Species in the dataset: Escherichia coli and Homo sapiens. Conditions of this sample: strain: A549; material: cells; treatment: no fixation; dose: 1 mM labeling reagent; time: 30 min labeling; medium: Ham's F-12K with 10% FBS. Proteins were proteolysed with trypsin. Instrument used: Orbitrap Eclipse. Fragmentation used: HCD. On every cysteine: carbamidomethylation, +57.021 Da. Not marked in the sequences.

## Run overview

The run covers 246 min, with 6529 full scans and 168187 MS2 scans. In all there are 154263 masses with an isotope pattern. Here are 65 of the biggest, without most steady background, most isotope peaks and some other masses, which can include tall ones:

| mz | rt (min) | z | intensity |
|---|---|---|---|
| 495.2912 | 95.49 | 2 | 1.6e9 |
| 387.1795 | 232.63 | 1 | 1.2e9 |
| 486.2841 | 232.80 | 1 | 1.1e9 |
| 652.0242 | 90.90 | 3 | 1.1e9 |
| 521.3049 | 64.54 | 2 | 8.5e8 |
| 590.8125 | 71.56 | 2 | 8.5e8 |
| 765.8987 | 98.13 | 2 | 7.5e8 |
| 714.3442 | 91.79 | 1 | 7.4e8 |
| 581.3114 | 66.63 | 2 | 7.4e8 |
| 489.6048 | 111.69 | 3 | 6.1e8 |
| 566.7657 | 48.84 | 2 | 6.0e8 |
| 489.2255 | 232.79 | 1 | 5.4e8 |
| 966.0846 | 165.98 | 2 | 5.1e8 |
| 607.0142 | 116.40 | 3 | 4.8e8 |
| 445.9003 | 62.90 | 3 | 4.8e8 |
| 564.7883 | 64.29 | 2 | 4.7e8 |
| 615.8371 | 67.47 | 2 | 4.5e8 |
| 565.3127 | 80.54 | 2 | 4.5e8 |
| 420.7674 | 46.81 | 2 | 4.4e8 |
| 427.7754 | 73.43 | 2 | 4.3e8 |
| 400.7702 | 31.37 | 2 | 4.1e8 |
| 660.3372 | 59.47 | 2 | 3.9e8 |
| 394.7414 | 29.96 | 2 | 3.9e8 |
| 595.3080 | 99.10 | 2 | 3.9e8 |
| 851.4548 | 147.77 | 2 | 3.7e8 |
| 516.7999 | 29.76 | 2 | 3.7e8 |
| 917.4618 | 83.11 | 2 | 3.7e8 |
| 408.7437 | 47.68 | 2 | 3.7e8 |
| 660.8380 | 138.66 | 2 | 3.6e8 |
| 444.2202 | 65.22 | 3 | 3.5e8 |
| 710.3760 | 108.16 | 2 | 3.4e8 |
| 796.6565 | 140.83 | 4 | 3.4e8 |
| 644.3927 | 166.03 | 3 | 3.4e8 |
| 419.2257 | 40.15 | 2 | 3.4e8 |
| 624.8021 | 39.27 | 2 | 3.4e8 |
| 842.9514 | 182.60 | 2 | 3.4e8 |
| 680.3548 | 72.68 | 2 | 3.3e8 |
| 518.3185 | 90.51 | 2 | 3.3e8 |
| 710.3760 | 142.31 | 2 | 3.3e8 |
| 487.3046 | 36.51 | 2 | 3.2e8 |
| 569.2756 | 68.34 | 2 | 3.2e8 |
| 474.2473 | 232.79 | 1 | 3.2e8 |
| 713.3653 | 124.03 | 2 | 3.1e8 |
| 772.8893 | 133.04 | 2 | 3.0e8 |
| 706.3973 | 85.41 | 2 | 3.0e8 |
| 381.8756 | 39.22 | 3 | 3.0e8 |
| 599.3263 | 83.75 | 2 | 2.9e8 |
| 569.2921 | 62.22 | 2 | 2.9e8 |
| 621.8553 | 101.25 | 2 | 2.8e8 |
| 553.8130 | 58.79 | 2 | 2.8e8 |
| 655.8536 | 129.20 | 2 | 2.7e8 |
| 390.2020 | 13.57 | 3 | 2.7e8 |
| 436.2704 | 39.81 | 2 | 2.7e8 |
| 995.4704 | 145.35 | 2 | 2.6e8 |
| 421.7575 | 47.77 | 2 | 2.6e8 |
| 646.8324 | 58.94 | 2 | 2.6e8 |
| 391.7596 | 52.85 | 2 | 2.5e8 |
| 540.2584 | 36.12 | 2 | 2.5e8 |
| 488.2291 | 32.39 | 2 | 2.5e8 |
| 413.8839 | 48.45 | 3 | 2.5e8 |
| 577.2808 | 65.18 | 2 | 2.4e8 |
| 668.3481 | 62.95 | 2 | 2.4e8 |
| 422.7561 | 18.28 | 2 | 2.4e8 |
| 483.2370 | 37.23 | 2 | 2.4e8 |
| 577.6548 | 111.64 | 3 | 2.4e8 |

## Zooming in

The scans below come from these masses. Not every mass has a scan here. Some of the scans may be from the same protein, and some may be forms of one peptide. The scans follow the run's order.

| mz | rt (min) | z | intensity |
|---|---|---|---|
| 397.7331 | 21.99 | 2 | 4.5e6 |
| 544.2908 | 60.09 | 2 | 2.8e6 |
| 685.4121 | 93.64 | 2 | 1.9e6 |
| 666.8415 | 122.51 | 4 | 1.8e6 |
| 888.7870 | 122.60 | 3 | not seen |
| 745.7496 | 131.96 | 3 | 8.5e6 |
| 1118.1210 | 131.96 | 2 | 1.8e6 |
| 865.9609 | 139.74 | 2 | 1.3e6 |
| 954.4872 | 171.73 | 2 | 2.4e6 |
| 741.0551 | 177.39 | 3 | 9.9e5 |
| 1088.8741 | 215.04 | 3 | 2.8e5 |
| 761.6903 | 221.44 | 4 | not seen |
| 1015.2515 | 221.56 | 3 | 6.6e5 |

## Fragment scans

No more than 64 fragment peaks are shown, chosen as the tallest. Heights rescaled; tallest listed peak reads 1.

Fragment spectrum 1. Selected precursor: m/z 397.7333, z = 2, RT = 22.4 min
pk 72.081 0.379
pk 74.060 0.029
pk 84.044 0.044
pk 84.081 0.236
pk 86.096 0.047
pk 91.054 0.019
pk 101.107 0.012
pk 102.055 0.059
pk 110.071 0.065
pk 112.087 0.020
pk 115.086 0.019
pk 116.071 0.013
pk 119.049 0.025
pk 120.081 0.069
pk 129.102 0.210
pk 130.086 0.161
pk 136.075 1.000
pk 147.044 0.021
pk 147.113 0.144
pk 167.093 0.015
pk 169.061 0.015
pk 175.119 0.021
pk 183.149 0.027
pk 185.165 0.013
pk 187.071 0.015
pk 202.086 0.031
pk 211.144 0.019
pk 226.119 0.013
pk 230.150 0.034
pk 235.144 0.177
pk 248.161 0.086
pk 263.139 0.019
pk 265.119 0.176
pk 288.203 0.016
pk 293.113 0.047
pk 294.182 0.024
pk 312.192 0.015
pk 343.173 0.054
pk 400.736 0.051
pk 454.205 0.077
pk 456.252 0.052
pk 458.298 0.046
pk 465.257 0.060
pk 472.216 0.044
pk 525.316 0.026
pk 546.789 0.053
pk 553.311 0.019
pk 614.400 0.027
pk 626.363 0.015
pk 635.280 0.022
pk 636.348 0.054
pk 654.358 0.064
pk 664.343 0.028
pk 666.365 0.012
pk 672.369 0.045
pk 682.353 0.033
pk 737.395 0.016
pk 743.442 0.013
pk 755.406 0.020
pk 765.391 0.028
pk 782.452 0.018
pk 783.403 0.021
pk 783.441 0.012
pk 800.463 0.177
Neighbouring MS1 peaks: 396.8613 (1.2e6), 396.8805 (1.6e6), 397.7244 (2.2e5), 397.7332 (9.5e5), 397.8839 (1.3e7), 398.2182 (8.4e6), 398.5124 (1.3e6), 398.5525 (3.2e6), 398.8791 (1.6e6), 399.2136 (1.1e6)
Plausible peptides:
* KMIGAFK (0.25)
From: Electrogenic sodium bicarbonate cotransporter 4 (SLC4A5, Q9BY07), if the peptide is right
Peak annotations: 147.113 = y1+, 294.182 = y2+, 666.365 = y6+, 129.102 = y1-H2O+, 130.086 = y1-NH3+, 101.107 = a1+, 84.081 = Imm-K-NH3, 86.096 = Imm-L/I, 120.081 = Imm-F
Apparently also in the isolation window: VYEGERPLTK (3+), giving 248.161 = y2+, 263.139 = b2+, 458.298 = y4+, 614.400 = y5+, 743.442 = y6+, 800.463 = y7+

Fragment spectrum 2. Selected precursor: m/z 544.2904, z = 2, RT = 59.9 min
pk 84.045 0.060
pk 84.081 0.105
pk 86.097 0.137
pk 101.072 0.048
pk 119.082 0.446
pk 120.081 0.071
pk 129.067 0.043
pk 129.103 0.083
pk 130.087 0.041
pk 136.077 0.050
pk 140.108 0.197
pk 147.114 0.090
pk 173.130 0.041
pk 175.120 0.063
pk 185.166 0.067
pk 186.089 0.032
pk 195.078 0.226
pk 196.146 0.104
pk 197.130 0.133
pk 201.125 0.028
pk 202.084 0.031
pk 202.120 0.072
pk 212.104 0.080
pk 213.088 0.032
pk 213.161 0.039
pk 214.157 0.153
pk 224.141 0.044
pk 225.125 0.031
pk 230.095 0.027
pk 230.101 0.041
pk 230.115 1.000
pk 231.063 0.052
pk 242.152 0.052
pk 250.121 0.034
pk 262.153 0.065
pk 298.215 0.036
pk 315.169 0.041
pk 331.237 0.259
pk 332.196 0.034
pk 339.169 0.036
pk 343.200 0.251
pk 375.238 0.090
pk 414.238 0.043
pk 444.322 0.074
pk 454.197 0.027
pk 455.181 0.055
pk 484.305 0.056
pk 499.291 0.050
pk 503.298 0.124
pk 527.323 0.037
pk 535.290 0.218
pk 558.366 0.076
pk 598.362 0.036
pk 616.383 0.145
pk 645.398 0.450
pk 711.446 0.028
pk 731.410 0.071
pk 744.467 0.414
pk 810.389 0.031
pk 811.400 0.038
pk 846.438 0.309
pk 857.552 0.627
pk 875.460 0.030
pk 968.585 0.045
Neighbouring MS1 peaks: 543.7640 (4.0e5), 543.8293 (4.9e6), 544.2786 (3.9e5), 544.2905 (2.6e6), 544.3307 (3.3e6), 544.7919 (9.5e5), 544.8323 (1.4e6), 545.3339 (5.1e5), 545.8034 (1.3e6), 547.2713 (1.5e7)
Plausible peptides:
* QIN[Deamidated]DIQLSR (0.99)
From: Eukaryotic translation initiation factor 3 subunit I (EIF3I, Q13347)
Peak annotations: 175.120 = y1+, 262.153 = y2+, 375.238 = y3+, 503.298 = y4+, 616.383 = y5+, 731.410 = y6+, 846.438 = y7+, 242.152 = b2+, 224.141 = b2-H2O+, 225.125 = b2-NH3+, 339.169 = b3-H2O+, 454.197 = b4-H2O+, 455.181 = b4-NH3+, 101.072 = a1+, 214.157 = a2+, 535.290 = precursor-H2O++, 84.045 = Imm-Q-NH3, 86.097 = Imm-L/I

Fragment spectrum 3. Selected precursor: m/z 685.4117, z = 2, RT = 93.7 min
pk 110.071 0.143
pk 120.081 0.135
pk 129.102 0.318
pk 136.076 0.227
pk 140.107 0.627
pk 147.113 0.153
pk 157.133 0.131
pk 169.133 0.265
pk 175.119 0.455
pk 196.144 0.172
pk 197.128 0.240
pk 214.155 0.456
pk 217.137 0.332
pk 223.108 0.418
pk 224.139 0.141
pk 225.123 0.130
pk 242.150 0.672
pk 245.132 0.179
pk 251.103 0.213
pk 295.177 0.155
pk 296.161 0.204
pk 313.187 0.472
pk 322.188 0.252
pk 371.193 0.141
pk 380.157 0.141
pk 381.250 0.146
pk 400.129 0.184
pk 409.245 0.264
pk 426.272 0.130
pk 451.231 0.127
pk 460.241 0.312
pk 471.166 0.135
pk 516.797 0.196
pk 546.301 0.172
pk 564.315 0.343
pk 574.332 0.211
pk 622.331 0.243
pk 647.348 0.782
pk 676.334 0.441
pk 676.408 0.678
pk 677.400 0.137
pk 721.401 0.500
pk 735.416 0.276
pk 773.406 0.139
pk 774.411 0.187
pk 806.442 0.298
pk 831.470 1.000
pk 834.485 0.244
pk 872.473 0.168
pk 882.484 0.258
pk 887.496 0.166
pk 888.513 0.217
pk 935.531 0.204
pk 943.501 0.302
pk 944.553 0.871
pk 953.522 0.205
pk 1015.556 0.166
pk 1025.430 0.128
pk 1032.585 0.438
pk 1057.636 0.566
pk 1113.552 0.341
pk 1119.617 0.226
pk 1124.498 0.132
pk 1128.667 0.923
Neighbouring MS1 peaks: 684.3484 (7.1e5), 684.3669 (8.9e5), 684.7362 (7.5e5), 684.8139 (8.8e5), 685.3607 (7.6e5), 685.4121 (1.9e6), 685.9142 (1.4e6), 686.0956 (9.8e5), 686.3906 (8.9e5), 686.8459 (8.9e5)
Plausible peptides:
* QLALLK[Propionyl]TNSAVR (0.90)
From: Eukaryotic translation initiation factor 3 subunit I (EIF3I, Q13347)
Peak annotations: 175.119 = y1+, 546.301 = y5+, 647.348 = y6+, 831.470 = y7+, 944.553 = y8+, 1057.636 = y9+, 1128.667 = y10+, 242.150 = b2+, 313.187 = b3+, 426.272 = b4+, 224.139 = b2-H2O+, 225.123 = b2-NH3+, 295.177 = b3-H2O+, 296.161 = b3-NH3+, 409.245 = b4-NH3+, 214.155 = a2+, 676.408 = precursor-H2O++

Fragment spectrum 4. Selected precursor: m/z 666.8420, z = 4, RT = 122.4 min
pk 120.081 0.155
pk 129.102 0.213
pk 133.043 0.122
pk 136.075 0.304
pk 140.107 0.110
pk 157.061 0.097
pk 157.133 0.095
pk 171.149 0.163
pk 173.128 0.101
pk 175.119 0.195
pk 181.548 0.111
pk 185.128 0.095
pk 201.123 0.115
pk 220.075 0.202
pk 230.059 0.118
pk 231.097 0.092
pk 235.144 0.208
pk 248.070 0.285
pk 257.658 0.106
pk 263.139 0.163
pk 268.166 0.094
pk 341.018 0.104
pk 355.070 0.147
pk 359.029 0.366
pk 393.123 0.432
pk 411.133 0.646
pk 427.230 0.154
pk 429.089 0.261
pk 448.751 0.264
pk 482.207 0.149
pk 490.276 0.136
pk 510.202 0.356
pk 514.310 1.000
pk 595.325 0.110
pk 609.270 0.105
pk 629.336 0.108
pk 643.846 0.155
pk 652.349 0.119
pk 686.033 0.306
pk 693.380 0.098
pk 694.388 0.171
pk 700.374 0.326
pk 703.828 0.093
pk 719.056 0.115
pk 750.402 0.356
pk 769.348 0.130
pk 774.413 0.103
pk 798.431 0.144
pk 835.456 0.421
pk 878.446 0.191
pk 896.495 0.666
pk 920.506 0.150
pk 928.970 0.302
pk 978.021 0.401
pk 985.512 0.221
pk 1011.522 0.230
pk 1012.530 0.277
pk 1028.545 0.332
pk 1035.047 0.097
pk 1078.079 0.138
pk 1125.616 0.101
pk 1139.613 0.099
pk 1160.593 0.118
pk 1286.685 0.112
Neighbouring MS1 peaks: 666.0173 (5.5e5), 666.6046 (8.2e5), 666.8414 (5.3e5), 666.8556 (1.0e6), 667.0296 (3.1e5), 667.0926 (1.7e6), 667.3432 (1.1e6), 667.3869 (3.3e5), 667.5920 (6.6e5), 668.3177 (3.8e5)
Plausible peptides:
* CSYVVTN[Deamidated]GLGINVFKDPVADPNKR (0.99)
From: Nicotinamide phosphoribosyltransferase (NAMPT, P43490)
Peak annotations: 175.119 = y1+, 514.310 = y4+, 257.658 = y4++, 629.336 = y5+, 700.374 = y6+, 896.495 = y8+, 448.751 = y8++, 1011.522 = y9+, 1139.613 = y10+, 1286.685 = y11+, 643.846 = y11++, 693.380 = y12++, 750.402 = y13++, 835.456 = y15++, 920.506 = y17++, 978.021 = y18++, 652.349 = y18+++, 1028.545 = y19++, 686.033 = y19+++, 1078.079 = y20++, 719.056 = y20+++, 248.070 = b2+, 411.133 = b3+, 510.202 = b4+, 609.270 = b5+, 798.431 = y14-NH3++, 230.059 = b2-H2O+, 393.123 = b3-H2O+, 133.043 = a1+, 220.075 = a2+, 482.207 = a4+, 173.128 = internal VT-CO, 201.123 = internal VT, 235.144 = internal YV-CO, 263.139 = internal YV, 268.166 = internal PVA, 120.081 = Imm-F, 136.075 = Imm-Y, 1012.530 = y9+ 13C

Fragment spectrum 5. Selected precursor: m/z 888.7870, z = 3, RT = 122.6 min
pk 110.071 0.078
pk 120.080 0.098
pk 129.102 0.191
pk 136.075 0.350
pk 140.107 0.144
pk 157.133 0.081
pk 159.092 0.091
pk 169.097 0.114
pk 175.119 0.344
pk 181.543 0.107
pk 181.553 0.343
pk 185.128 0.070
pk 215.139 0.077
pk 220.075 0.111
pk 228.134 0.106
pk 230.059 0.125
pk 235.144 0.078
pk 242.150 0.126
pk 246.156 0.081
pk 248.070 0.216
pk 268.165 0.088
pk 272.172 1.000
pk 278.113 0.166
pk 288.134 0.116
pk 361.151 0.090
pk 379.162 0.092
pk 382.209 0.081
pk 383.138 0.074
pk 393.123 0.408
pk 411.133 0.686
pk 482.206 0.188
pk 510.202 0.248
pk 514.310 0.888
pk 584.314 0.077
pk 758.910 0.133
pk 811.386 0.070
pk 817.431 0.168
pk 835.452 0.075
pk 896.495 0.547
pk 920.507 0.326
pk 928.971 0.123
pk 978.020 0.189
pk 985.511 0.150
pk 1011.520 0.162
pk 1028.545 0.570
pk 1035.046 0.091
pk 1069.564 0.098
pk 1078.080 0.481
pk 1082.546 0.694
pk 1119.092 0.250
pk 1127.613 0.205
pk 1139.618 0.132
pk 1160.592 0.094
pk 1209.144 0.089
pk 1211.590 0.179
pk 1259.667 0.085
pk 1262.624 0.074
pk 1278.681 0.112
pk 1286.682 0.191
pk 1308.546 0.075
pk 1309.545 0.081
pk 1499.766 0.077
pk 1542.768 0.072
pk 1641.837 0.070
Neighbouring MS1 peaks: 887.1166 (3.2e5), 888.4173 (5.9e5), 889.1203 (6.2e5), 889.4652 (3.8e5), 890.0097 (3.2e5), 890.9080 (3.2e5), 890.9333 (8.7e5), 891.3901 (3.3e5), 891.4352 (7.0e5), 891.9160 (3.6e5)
Same neutral mass as scan 4, in a different charge state and at about the same time. The peaks in common include that scan's y9+, y10+, y11+, y15++, y17++, y18++, y19++ and y20++.
Plausible peptides:
* CSYVVTN[Deamidated]GLGINVFKDPVADPNKR (0.99)
From: Nicotinamide phosphoribosyltransferase (NAMPT, P43490)
Peak annotations: 175.119 = y1+, 514.310 = y4+, 896.495 = y8+, 1011.520 = y9+, 1139.618 = y10+, 1286.682 = y11+, 835.452 = y15++, 920.507 = y17++, 978.020 = y18++, 1028.545 = y19++, 1078.080 = y20++, 1127.613 = y21++, 1209.144 = y22++, 248.070 = b2+, 411.133 = b3+, 510.202 = b4+, 1069.564 = y20-NH3++, 1119.092 = y21-NH3++, 230.059 = b2-H2O+, 393.123 = b3-H2O+, 220.075 = a2+, 383.138 = a3+, 482.206 = a4+, 228.134 = internal IN, 268.165 = internal PVA, 120.080 = Imm-F, 136.075 = Imm-Y

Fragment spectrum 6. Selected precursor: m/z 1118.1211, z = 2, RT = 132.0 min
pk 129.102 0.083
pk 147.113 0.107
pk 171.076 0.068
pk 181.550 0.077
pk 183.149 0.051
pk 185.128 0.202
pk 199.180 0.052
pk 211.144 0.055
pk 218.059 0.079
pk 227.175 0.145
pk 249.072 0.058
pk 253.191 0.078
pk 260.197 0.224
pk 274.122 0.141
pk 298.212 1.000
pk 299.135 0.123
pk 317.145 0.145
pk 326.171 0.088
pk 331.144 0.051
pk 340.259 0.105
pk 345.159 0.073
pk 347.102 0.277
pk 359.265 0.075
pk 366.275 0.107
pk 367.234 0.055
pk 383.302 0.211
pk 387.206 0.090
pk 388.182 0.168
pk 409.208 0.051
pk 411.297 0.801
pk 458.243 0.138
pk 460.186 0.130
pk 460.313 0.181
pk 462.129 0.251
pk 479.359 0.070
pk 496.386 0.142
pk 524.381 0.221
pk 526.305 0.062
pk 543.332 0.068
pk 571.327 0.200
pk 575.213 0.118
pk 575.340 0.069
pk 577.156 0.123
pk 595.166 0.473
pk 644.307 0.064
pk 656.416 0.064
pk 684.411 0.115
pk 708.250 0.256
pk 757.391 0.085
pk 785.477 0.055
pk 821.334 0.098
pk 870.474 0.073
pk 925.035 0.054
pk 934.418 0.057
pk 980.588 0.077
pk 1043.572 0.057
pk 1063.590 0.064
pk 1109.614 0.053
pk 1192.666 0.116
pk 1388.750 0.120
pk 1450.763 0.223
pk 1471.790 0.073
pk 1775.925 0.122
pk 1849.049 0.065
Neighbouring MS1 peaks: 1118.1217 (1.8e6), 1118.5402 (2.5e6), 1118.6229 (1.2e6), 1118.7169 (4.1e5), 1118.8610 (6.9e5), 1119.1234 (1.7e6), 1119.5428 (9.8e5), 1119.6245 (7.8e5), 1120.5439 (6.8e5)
Plausible peptides:
* STQAPLIIRPDSGNPLDTVLK (0.99)
From: Nicotinamide phosphoribosyltransferase (NAMPT, P43490)
Peak annotations: 147.113 = y1+, 260.197 = y2+, 359.265 = y3+, 460.313 = y4+, 575.340 = y5+, 785.477 = y7+, 1043.572 = y10+, 317.145 = b3+, 388.182 = b4+, 980.588 = b9+, 1192.666 = b11+, 1450.763 = b14+, 1775.925 = b17+, 129.102 = y1-H2O+, 171.076 = b2-H2O+, 299.135 = b3-H2O+, 1109.614 = precursor-NH3++, 326.171 = internal PLD, 340.259 = internal LII

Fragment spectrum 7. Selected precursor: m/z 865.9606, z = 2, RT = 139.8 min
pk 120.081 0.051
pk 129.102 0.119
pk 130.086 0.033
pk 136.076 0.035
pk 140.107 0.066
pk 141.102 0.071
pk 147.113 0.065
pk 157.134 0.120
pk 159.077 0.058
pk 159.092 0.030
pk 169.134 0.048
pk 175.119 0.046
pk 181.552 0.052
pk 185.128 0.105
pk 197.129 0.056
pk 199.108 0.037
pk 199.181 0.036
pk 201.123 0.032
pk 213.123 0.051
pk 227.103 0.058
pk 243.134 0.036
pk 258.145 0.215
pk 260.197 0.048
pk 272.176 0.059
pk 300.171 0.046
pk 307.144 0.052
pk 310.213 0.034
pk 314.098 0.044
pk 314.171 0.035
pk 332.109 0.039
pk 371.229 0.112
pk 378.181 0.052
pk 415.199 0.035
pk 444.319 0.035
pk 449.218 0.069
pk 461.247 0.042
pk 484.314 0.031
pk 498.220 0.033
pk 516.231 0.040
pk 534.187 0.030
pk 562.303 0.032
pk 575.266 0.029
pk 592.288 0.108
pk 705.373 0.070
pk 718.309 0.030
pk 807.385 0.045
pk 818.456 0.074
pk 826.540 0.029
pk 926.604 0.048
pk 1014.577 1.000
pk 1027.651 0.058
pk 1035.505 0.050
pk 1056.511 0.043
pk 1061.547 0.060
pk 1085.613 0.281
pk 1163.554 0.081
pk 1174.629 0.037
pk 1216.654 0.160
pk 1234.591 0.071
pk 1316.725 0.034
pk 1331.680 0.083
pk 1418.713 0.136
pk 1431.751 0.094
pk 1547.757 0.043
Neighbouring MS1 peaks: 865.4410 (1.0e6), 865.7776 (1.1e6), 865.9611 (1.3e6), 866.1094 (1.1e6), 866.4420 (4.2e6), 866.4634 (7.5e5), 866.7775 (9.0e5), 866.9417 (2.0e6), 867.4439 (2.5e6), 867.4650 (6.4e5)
Plausible peptides:
* LWDCETGK[Propionyl]QLALLK (0.40)
From: Eukaryotic translation initiation factor 3 subunit I (EIF3I, Q13347), if the peptide is right
Peak annotations: 147.113 = y1+, 260.197 = y2+, 444.319 = y4+, 926.604 = y8+, 1027.651 = y9+, 1316.725 = y11+, 1431.751 = y12+, 300.171 = b2+, 415.199 = b3+, 129.102 = y1-H2O+, 130.086 = y1-NH3+, 272.176 = a2+, 159.092 = Imm-W

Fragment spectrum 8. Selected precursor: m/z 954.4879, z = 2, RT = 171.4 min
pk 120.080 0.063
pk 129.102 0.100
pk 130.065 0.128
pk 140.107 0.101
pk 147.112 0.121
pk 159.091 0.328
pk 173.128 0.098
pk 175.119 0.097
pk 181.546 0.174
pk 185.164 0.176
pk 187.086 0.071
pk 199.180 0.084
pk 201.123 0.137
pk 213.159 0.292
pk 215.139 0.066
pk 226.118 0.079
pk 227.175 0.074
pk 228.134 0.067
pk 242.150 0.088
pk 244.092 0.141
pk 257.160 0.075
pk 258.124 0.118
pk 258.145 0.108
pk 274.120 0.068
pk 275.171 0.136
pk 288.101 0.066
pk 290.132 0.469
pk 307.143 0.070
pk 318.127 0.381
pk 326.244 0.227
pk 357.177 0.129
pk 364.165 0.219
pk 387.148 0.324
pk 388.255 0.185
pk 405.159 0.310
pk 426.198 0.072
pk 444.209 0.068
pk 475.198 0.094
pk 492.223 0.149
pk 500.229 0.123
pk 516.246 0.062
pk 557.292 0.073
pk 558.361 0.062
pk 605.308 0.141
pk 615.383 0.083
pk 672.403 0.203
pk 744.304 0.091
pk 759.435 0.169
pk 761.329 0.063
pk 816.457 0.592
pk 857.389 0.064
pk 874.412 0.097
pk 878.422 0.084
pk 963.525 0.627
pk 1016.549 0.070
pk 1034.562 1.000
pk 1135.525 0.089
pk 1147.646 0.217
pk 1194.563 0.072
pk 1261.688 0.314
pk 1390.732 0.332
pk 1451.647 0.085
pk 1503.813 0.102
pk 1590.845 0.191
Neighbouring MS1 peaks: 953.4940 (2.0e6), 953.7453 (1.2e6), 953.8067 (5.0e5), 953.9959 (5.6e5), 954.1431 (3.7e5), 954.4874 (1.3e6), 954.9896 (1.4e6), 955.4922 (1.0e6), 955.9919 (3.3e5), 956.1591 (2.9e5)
Plausible peptides:
* MWSIENIAFGSGGGLLQK (0.99)
From: Nicotinamide phosphoribosyltransferase (NAMPT, P43490)
Peak annotations: 147.112 = y1+, 275.171 = y2+, 388.255 = y3+, 558.361 = y5+, 615.383 = y6+, 672.403 = y7+, 759.435 = y8+, 816.457 = y9+, 963.525 = y10+, 1034.562 = y11+, 1147.646 = y12+, 1261.688 = y13+, 1390.732 = y14+, 1503.813 = y15+, 1590.845 = y16+, 318.127 = b2+, 405.159 = b3+, 761.329 = b6+, 874.412 = b7+, 129.102 = y1-H2O+, 257.160 = y2-H2O+, 258.145 = y2-NH3+, 1016.549 = y11-H2O+, 387.148 = b3-H2O+, 500.229 = b4-H2O+, 744.304 = b6-NH3+, 857.389 = b7-NH3+, 290.132 = a2+, 173.128 = internal SI-CO, 199.180 = internal LL-CO, 201.123 = internal SI, 227.175 = internal LL, 228.134 = internal NI, 242.150 = internal LQ, 244.092 = internal EN, 274.120 = internal WS, 357.177 = internal IEN, 444.209 = internal SIEN, 516.246 = internal WSIE, 120.080 = Imm-F, 159.091 = Imm-W
Apparently also in the isolation window: VILITPTPLCETAWEEQCIIQGCK (3+), giving 213.159 = b2+, 307.143 = y2+, 326.244 = b3+, 364.165 = y3+, 492.223 = y4+, 605.308 = y5+, 878.422 = y7+, 1135.525 = y9+

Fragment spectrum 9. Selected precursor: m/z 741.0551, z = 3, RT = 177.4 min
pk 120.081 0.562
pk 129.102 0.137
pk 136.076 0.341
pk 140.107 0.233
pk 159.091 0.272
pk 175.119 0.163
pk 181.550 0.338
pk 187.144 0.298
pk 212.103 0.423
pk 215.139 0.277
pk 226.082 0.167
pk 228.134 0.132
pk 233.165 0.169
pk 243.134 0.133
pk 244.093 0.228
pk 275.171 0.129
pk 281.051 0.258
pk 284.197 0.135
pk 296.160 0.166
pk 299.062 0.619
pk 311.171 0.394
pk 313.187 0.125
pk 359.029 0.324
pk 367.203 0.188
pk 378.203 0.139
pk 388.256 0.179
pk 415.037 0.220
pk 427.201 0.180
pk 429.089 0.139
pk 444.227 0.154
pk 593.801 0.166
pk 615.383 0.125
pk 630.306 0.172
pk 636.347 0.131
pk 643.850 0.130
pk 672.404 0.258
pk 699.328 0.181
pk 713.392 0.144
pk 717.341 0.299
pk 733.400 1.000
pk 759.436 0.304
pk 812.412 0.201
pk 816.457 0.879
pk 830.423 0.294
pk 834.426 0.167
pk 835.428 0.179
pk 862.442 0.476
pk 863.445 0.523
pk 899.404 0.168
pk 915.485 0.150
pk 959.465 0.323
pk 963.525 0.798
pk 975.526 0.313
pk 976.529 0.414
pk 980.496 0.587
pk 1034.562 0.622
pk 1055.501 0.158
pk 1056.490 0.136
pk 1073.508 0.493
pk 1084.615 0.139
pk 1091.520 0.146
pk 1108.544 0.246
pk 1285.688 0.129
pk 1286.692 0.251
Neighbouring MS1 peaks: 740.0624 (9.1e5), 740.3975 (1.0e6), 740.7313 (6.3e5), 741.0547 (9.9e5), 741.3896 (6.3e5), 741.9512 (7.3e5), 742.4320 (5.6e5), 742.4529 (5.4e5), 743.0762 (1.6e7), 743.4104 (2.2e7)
Plausible peptides:
* QK[Propionyl]MWSIENIAFGSGGGLLQK with an M+1 precursor (0.90)
From: Nicotinamide phosphoribosyltransferase (NAMPT, P43490)
Peak annotations: 275.171 = y2+, 388.256 = y3+, 615.383 = y6+, 672.404 = y7+, 759.436 = y8+, 816.457 = y9+, 963.525 = y10+, 1034.562 = y11+, 313.187 = b2+, 444.227 = b3+, 630.306 = b4+, 717.341 = b5+, 830.423 = b6+, 959.465 = b7+, 1073.508 = b8+, 593.801 = b9++, 129.102 = y1-H2O+, 296.160 = b2-NH3+, 427.201 = b3-NH3+, 699.328 = b5-H2O+, 812.412 = b6-H2O+, 1055.501 = b8-H2O+, 1056.490 = b8-NH3+, 215.139 = internal IE-CO, 226.082 = internal EN-H2O, 228.134 = internal NI, 243.134 = internal IE, 244.093 = internal EN, 284.197 = internal GLL, 120.081 = Imm-F, 159.091 = Imm-W

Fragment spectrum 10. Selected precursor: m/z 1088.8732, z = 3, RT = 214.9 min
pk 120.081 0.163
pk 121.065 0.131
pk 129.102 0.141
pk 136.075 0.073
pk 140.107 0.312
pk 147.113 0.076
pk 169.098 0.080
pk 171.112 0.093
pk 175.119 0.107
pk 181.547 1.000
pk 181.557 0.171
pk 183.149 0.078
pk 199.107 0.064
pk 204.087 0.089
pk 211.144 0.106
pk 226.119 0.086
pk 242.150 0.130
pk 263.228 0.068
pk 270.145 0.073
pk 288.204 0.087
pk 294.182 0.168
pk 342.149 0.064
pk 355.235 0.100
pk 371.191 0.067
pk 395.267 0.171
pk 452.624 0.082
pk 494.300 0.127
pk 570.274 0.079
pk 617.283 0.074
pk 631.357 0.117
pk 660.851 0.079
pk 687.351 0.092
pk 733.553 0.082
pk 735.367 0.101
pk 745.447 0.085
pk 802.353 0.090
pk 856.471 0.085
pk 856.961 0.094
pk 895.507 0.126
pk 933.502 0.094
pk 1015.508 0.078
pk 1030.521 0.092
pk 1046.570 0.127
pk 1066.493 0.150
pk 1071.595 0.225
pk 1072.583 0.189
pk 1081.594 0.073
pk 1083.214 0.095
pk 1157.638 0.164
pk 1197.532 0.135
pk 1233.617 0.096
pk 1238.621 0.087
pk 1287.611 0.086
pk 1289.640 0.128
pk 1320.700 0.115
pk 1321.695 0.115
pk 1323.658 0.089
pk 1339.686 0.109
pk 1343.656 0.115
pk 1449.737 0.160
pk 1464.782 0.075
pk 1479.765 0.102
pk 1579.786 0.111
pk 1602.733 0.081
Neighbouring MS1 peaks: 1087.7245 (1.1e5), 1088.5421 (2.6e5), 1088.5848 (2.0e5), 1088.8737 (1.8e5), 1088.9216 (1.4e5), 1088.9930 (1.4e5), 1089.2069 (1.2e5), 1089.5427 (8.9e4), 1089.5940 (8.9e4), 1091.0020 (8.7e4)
Plausible peptides:
* TPAGNFVTLEEGK[Propionyl]GDLEEYGQDLLHTVFK with an M+1 precursor (0.40)
From: Nicotinamide phosphoribosyltransferase (NAMPT, P43490), if the peptide is right
Peak annotations: 147.113 = y1+, 294.182 = y2+, 494.300 = y4+, 631.357 = y5+, 1157.638 = y10+, 1320.700 = y11+, 660.851 = y11++, 1449.737 = y12+, 1238.621 = y21++, 199.107 = b2+, 270.145 = b3+, 687.351 = b7+, 1030.521 = b10+, 129.102 = y1-H2O+, 1015.508 = y17-H2O++, 570.274 = b6-H2O+, 171.112 = a2+, 242.150 = a3+, 226.119 = internal PAG, 371.191 = internal EGK[Propionyl], 120.081 = Imm-F, 136.075 = Imm-Y, 1321.695 = y11+ 13C

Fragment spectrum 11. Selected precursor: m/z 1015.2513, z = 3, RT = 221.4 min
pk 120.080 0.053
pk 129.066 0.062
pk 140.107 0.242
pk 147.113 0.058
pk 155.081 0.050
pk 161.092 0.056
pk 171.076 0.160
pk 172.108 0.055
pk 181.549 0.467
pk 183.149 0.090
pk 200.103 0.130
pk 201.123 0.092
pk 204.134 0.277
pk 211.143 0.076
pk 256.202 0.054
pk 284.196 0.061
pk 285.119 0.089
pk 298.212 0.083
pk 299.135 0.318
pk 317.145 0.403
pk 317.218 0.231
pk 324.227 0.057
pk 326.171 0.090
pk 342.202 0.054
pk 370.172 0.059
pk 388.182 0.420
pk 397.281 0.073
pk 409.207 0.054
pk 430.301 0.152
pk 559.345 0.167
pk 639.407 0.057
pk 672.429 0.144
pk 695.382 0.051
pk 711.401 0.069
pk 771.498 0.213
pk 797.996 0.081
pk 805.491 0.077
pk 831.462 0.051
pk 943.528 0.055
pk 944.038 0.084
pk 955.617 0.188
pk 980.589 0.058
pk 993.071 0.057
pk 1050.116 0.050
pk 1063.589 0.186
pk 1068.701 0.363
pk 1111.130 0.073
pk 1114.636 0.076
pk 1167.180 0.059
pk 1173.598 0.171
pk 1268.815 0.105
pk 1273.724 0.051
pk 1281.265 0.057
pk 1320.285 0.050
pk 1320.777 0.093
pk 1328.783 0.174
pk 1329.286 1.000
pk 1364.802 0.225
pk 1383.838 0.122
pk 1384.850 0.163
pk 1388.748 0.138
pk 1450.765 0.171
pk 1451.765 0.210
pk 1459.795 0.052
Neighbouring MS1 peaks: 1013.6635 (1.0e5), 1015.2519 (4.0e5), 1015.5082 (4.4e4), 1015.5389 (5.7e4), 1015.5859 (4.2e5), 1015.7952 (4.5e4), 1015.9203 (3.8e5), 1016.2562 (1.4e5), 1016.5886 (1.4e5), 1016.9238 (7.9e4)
Compared with scan 6, this peptide measures about 808.50 Da heavier. Recurring here: scan 6's b3+, b4+, b9+, b14+ and y1+. Shifted by that mass: that scan's y2+ to 1068.701 (y9+ here), y4+ to 1268.815 (y11+ here), y5+ to 1383.838 (y12+ here).
Plausible peptides:
* STQAPLIIRPDSGNPLDTVLK[Propionyl]VLEILGK (0.90)
From: Nicotinamide phosphoribosyltransferase (NAMPT, P43490)
Peak annotations: 147.113 = y1+, 204.134 = y2+, 317.218 = y3+, 430.301 = y4+, 559.345 = y5+, 672.429 = y6+, 771.498 = y7+, 955.617 = y8+, 1068.701 = y9+, 1268.815 = y11+, 1383.838 = y12+, 1167.180 = y21++, 1328.783 = y24++, 317.145 = b3+, 388.182 = b4+, 711.401 = b7+, 980.589 = b9+, 1450.765 = b14+, 171.076 = b2-H2O+, 299.135 = b3-H2O+, 370.172 = b4-H2O+, 161.092 = a2+, 172.108 = internal QA-CO, 183.149 = internal PL-CO, 200.103 = internal QA, 201.123 = internal TV, 211.143 = internal PL, 256.202 = internal K[Propionyl]V-CO, 284.196 = internal K[Propionyl]V, 298.212 = internal LK[Propionyl], 324.227 = internal PLI, 326.171 = internal PLD, 342.202 = internal VLE, 397.281 = internal VLK[Propionyl], 1384.850 = y12+ 13C, 1451.765 = b14+ 13C

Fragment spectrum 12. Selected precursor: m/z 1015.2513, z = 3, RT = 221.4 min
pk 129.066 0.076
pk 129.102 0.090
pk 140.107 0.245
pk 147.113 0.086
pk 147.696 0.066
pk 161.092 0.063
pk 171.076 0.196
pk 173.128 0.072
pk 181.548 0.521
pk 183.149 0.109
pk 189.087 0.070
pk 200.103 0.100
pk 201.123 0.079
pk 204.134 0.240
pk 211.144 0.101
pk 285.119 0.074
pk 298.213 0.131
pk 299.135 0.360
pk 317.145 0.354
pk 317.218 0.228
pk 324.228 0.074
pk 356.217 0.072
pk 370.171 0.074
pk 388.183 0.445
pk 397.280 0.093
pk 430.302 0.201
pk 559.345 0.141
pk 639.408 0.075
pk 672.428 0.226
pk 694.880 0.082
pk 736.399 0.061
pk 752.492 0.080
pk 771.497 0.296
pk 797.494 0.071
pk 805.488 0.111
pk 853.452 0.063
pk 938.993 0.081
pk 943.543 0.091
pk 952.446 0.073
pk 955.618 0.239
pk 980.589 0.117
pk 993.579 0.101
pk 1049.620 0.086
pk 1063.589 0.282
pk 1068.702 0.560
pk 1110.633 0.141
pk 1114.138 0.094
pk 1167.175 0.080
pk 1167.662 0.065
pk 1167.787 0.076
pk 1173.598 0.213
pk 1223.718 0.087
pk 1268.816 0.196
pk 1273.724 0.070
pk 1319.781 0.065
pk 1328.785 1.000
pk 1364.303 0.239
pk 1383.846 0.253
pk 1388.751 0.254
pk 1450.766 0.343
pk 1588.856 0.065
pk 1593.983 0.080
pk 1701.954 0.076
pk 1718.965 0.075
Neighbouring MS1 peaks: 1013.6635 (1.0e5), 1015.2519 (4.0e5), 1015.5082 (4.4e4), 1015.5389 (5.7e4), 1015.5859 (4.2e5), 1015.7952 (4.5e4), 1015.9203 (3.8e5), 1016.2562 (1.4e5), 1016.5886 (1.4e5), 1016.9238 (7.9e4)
The same precursor as scan 11 and at about the same time. Shared peaks include scan 11's y6+, y7+, y8+, y9+, y11+, y12+, y21++ and y24++.
Plausible peptides:
* STQAPLIIRPDSGNPLDTVLK[Propionyl]VLEILGK (0.90)
From: Nicotinamide phosphoribosyltransferase (NAMPT, P43490)
Peak annotations: 147.113 = y1+, 204.134 = y2+, 317.218 = y3+, 430.302 = y4+, 559.345 = y5+, 672.428 = y6+, 771.497 = y7+, 955.618 = y8+, 1068.702 = y9+, 1268.816 = y11+, 1383.846 = y12+, 1593.983 = y14+, 797.494 = y14++, 1110.633 = y20++, 1167.175 = y21++, 1223.718 = y22++, 1328.785 = y24++, 1364.303 = y25++, 189.087 = b2+, 317.145 = b3+, 388.183 = b4+, 980.589 = b9+, 1450.766 = b14+, 938.993 = b18++, 129.102 = y1-H2O+, 1319.781 = y24-H2O++, 171.076 = b2-H2O+, 299.135 = b3-H2O+, 370.171 = b4-H2O+, 161.092 = a2+, 173.128 = internal TV-CO, 183.149 = internal PL-CO, 200.103 = internal QA, 201.123 = internal TV, 211.144 = internal PL, 298.213 = internal LK[Propionyl], 324.228 = internal PLI, 356.217 = internal LEI, 397.280 = internal VLK[Propionyl]

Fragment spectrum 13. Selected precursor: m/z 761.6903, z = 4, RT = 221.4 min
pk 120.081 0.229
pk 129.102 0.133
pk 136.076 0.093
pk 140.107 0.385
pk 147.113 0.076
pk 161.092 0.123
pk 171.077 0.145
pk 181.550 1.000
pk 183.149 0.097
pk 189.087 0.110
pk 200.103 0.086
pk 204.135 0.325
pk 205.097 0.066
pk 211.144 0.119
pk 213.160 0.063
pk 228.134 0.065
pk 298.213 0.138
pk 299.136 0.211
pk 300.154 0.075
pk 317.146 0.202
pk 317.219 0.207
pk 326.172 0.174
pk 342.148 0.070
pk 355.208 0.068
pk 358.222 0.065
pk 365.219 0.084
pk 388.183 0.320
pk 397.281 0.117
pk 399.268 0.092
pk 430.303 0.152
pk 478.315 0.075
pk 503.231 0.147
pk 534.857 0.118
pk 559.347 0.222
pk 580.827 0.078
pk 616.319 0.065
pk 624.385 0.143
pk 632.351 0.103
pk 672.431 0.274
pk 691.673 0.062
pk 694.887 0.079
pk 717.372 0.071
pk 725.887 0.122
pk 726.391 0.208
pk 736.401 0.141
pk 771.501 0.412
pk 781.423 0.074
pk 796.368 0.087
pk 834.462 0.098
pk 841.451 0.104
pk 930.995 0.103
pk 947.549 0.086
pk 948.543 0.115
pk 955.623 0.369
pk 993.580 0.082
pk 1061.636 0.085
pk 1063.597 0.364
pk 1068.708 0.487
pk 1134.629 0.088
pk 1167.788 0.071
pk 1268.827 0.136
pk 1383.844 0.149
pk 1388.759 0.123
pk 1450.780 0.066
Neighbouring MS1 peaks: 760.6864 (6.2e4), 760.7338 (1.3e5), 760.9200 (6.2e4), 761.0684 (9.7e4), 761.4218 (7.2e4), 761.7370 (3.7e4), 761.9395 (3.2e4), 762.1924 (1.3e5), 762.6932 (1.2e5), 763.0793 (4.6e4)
Same neutral mass as scan 11, in a different charge state and at about the same time. The peaks in common include that scan's y4+, y5+, y6+, y7+, y8+, y9+, y11+ and y12+.
Plausible peptides:
* STQAPLIIRPDSGNPLDTVLK[Propionyl]VLEILGK (0.90)
From: Nicotinamide phosphoribosyltransferase (NAMPT, P43490)
Peak annotations: 147.113 = y1+, 204.135 = y2+, 317.219 = y3+, 430.303 = y4+, 559.347 = y5+, 672.431 = y6+, 771.501 = y7+, 955.623 = y8+, 478.315 = y8++, 1068.708 = y9+, 534.857 = y9++, 1167.788 = y10+, 1268.827 = y11+, 1383.844 = y12+, 189.087 = b2+, 317.146 = b3+, 388.183 = b4+, 1450.780 = b14+, 725.887 = b14++, 947.549 = b26+++, 129.102 = y1-H2O+, 171.077 = b2-H2O+, 299.136 = b3-H2O+, 717.372 = b14-NH3++, 161.092 = a2+, 183.149 = internal PL-CO, 200.103 = internal QA, 211.144 = internal PL, 213.160 = internal VL, 298.213 = internal LK[Propionyl], 326.172 = internal PLD, 397.281 = internal VLK[Propionyl], 726.391 = b14++ 13C

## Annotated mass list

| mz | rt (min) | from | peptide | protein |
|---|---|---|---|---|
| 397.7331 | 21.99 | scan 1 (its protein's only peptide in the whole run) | KMIGAFK (only a guess) | SLC4A5, if the peptide is right (rests on one peptide) |
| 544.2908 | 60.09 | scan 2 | QIN[Deamidated]DIQLSR | EIF3I |
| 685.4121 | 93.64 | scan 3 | QLALLK[Propionyl]TNSAVR | EIF3I |
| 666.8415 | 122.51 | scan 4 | CSYVVTN[Deamidated]GLGINVFKDPVADPNKR | NAMPT |
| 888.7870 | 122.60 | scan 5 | CSYVVTN[Deamidated]GLGINVFKDPVADPNKR | NAMPT |
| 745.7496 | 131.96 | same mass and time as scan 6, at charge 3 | STQAPLIIRPDSGNPLDTVLK | NAMPT |
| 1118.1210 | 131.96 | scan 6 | STQAPLIIRPDSGNPLDTVLK | NAMPT |
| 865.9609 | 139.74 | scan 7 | LWDCETGK[Propionyl]QLALLK (only a guess) | EIF3I, if the peptide is right |
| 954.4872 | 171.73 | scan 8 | MWSIENIAFGSGGGLLQK | NAMPT |
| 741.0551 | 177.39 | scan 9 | QK[Propionyl]MWSIENIAFGSGGGLLQK with an M+1 precursor | NAMPT |
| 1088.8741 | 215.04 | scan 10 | TPAGNFVTLEEGK[Propionyl]GDLEEYGQDLLHTVFK with an M+1 precursor (only a guess) | NAMPT, if the peptide is right |
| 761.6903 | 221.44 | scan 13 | STQAPLIIRPDSGNPLDTVLK[Propionyl]VLEILGK | NAMPT |
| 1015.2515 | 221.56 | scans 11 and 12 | STQAPLIIRPDSGNPLDTVLK[Propionyl]VLEILGK | NAMPT |

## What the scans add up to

- Scans 2 and 3: 2 peptides of Eukaryotic translation initiation factor 3 subunit I (EIF3I, Q13347). These scans cover residues 86-97 and 190-198 of its 325 residues. Scan 7 may belong here too.
- Scans 4, 5, 6, 8, 9, 11, 12 and 13: 5 peptides of Nicotinamide phosphoribosyltransferase (NAMPT, P43490). These scans cover residues 303-330, 370-389 and 401-424 of its 491 residues. Scan 10 may belong here too.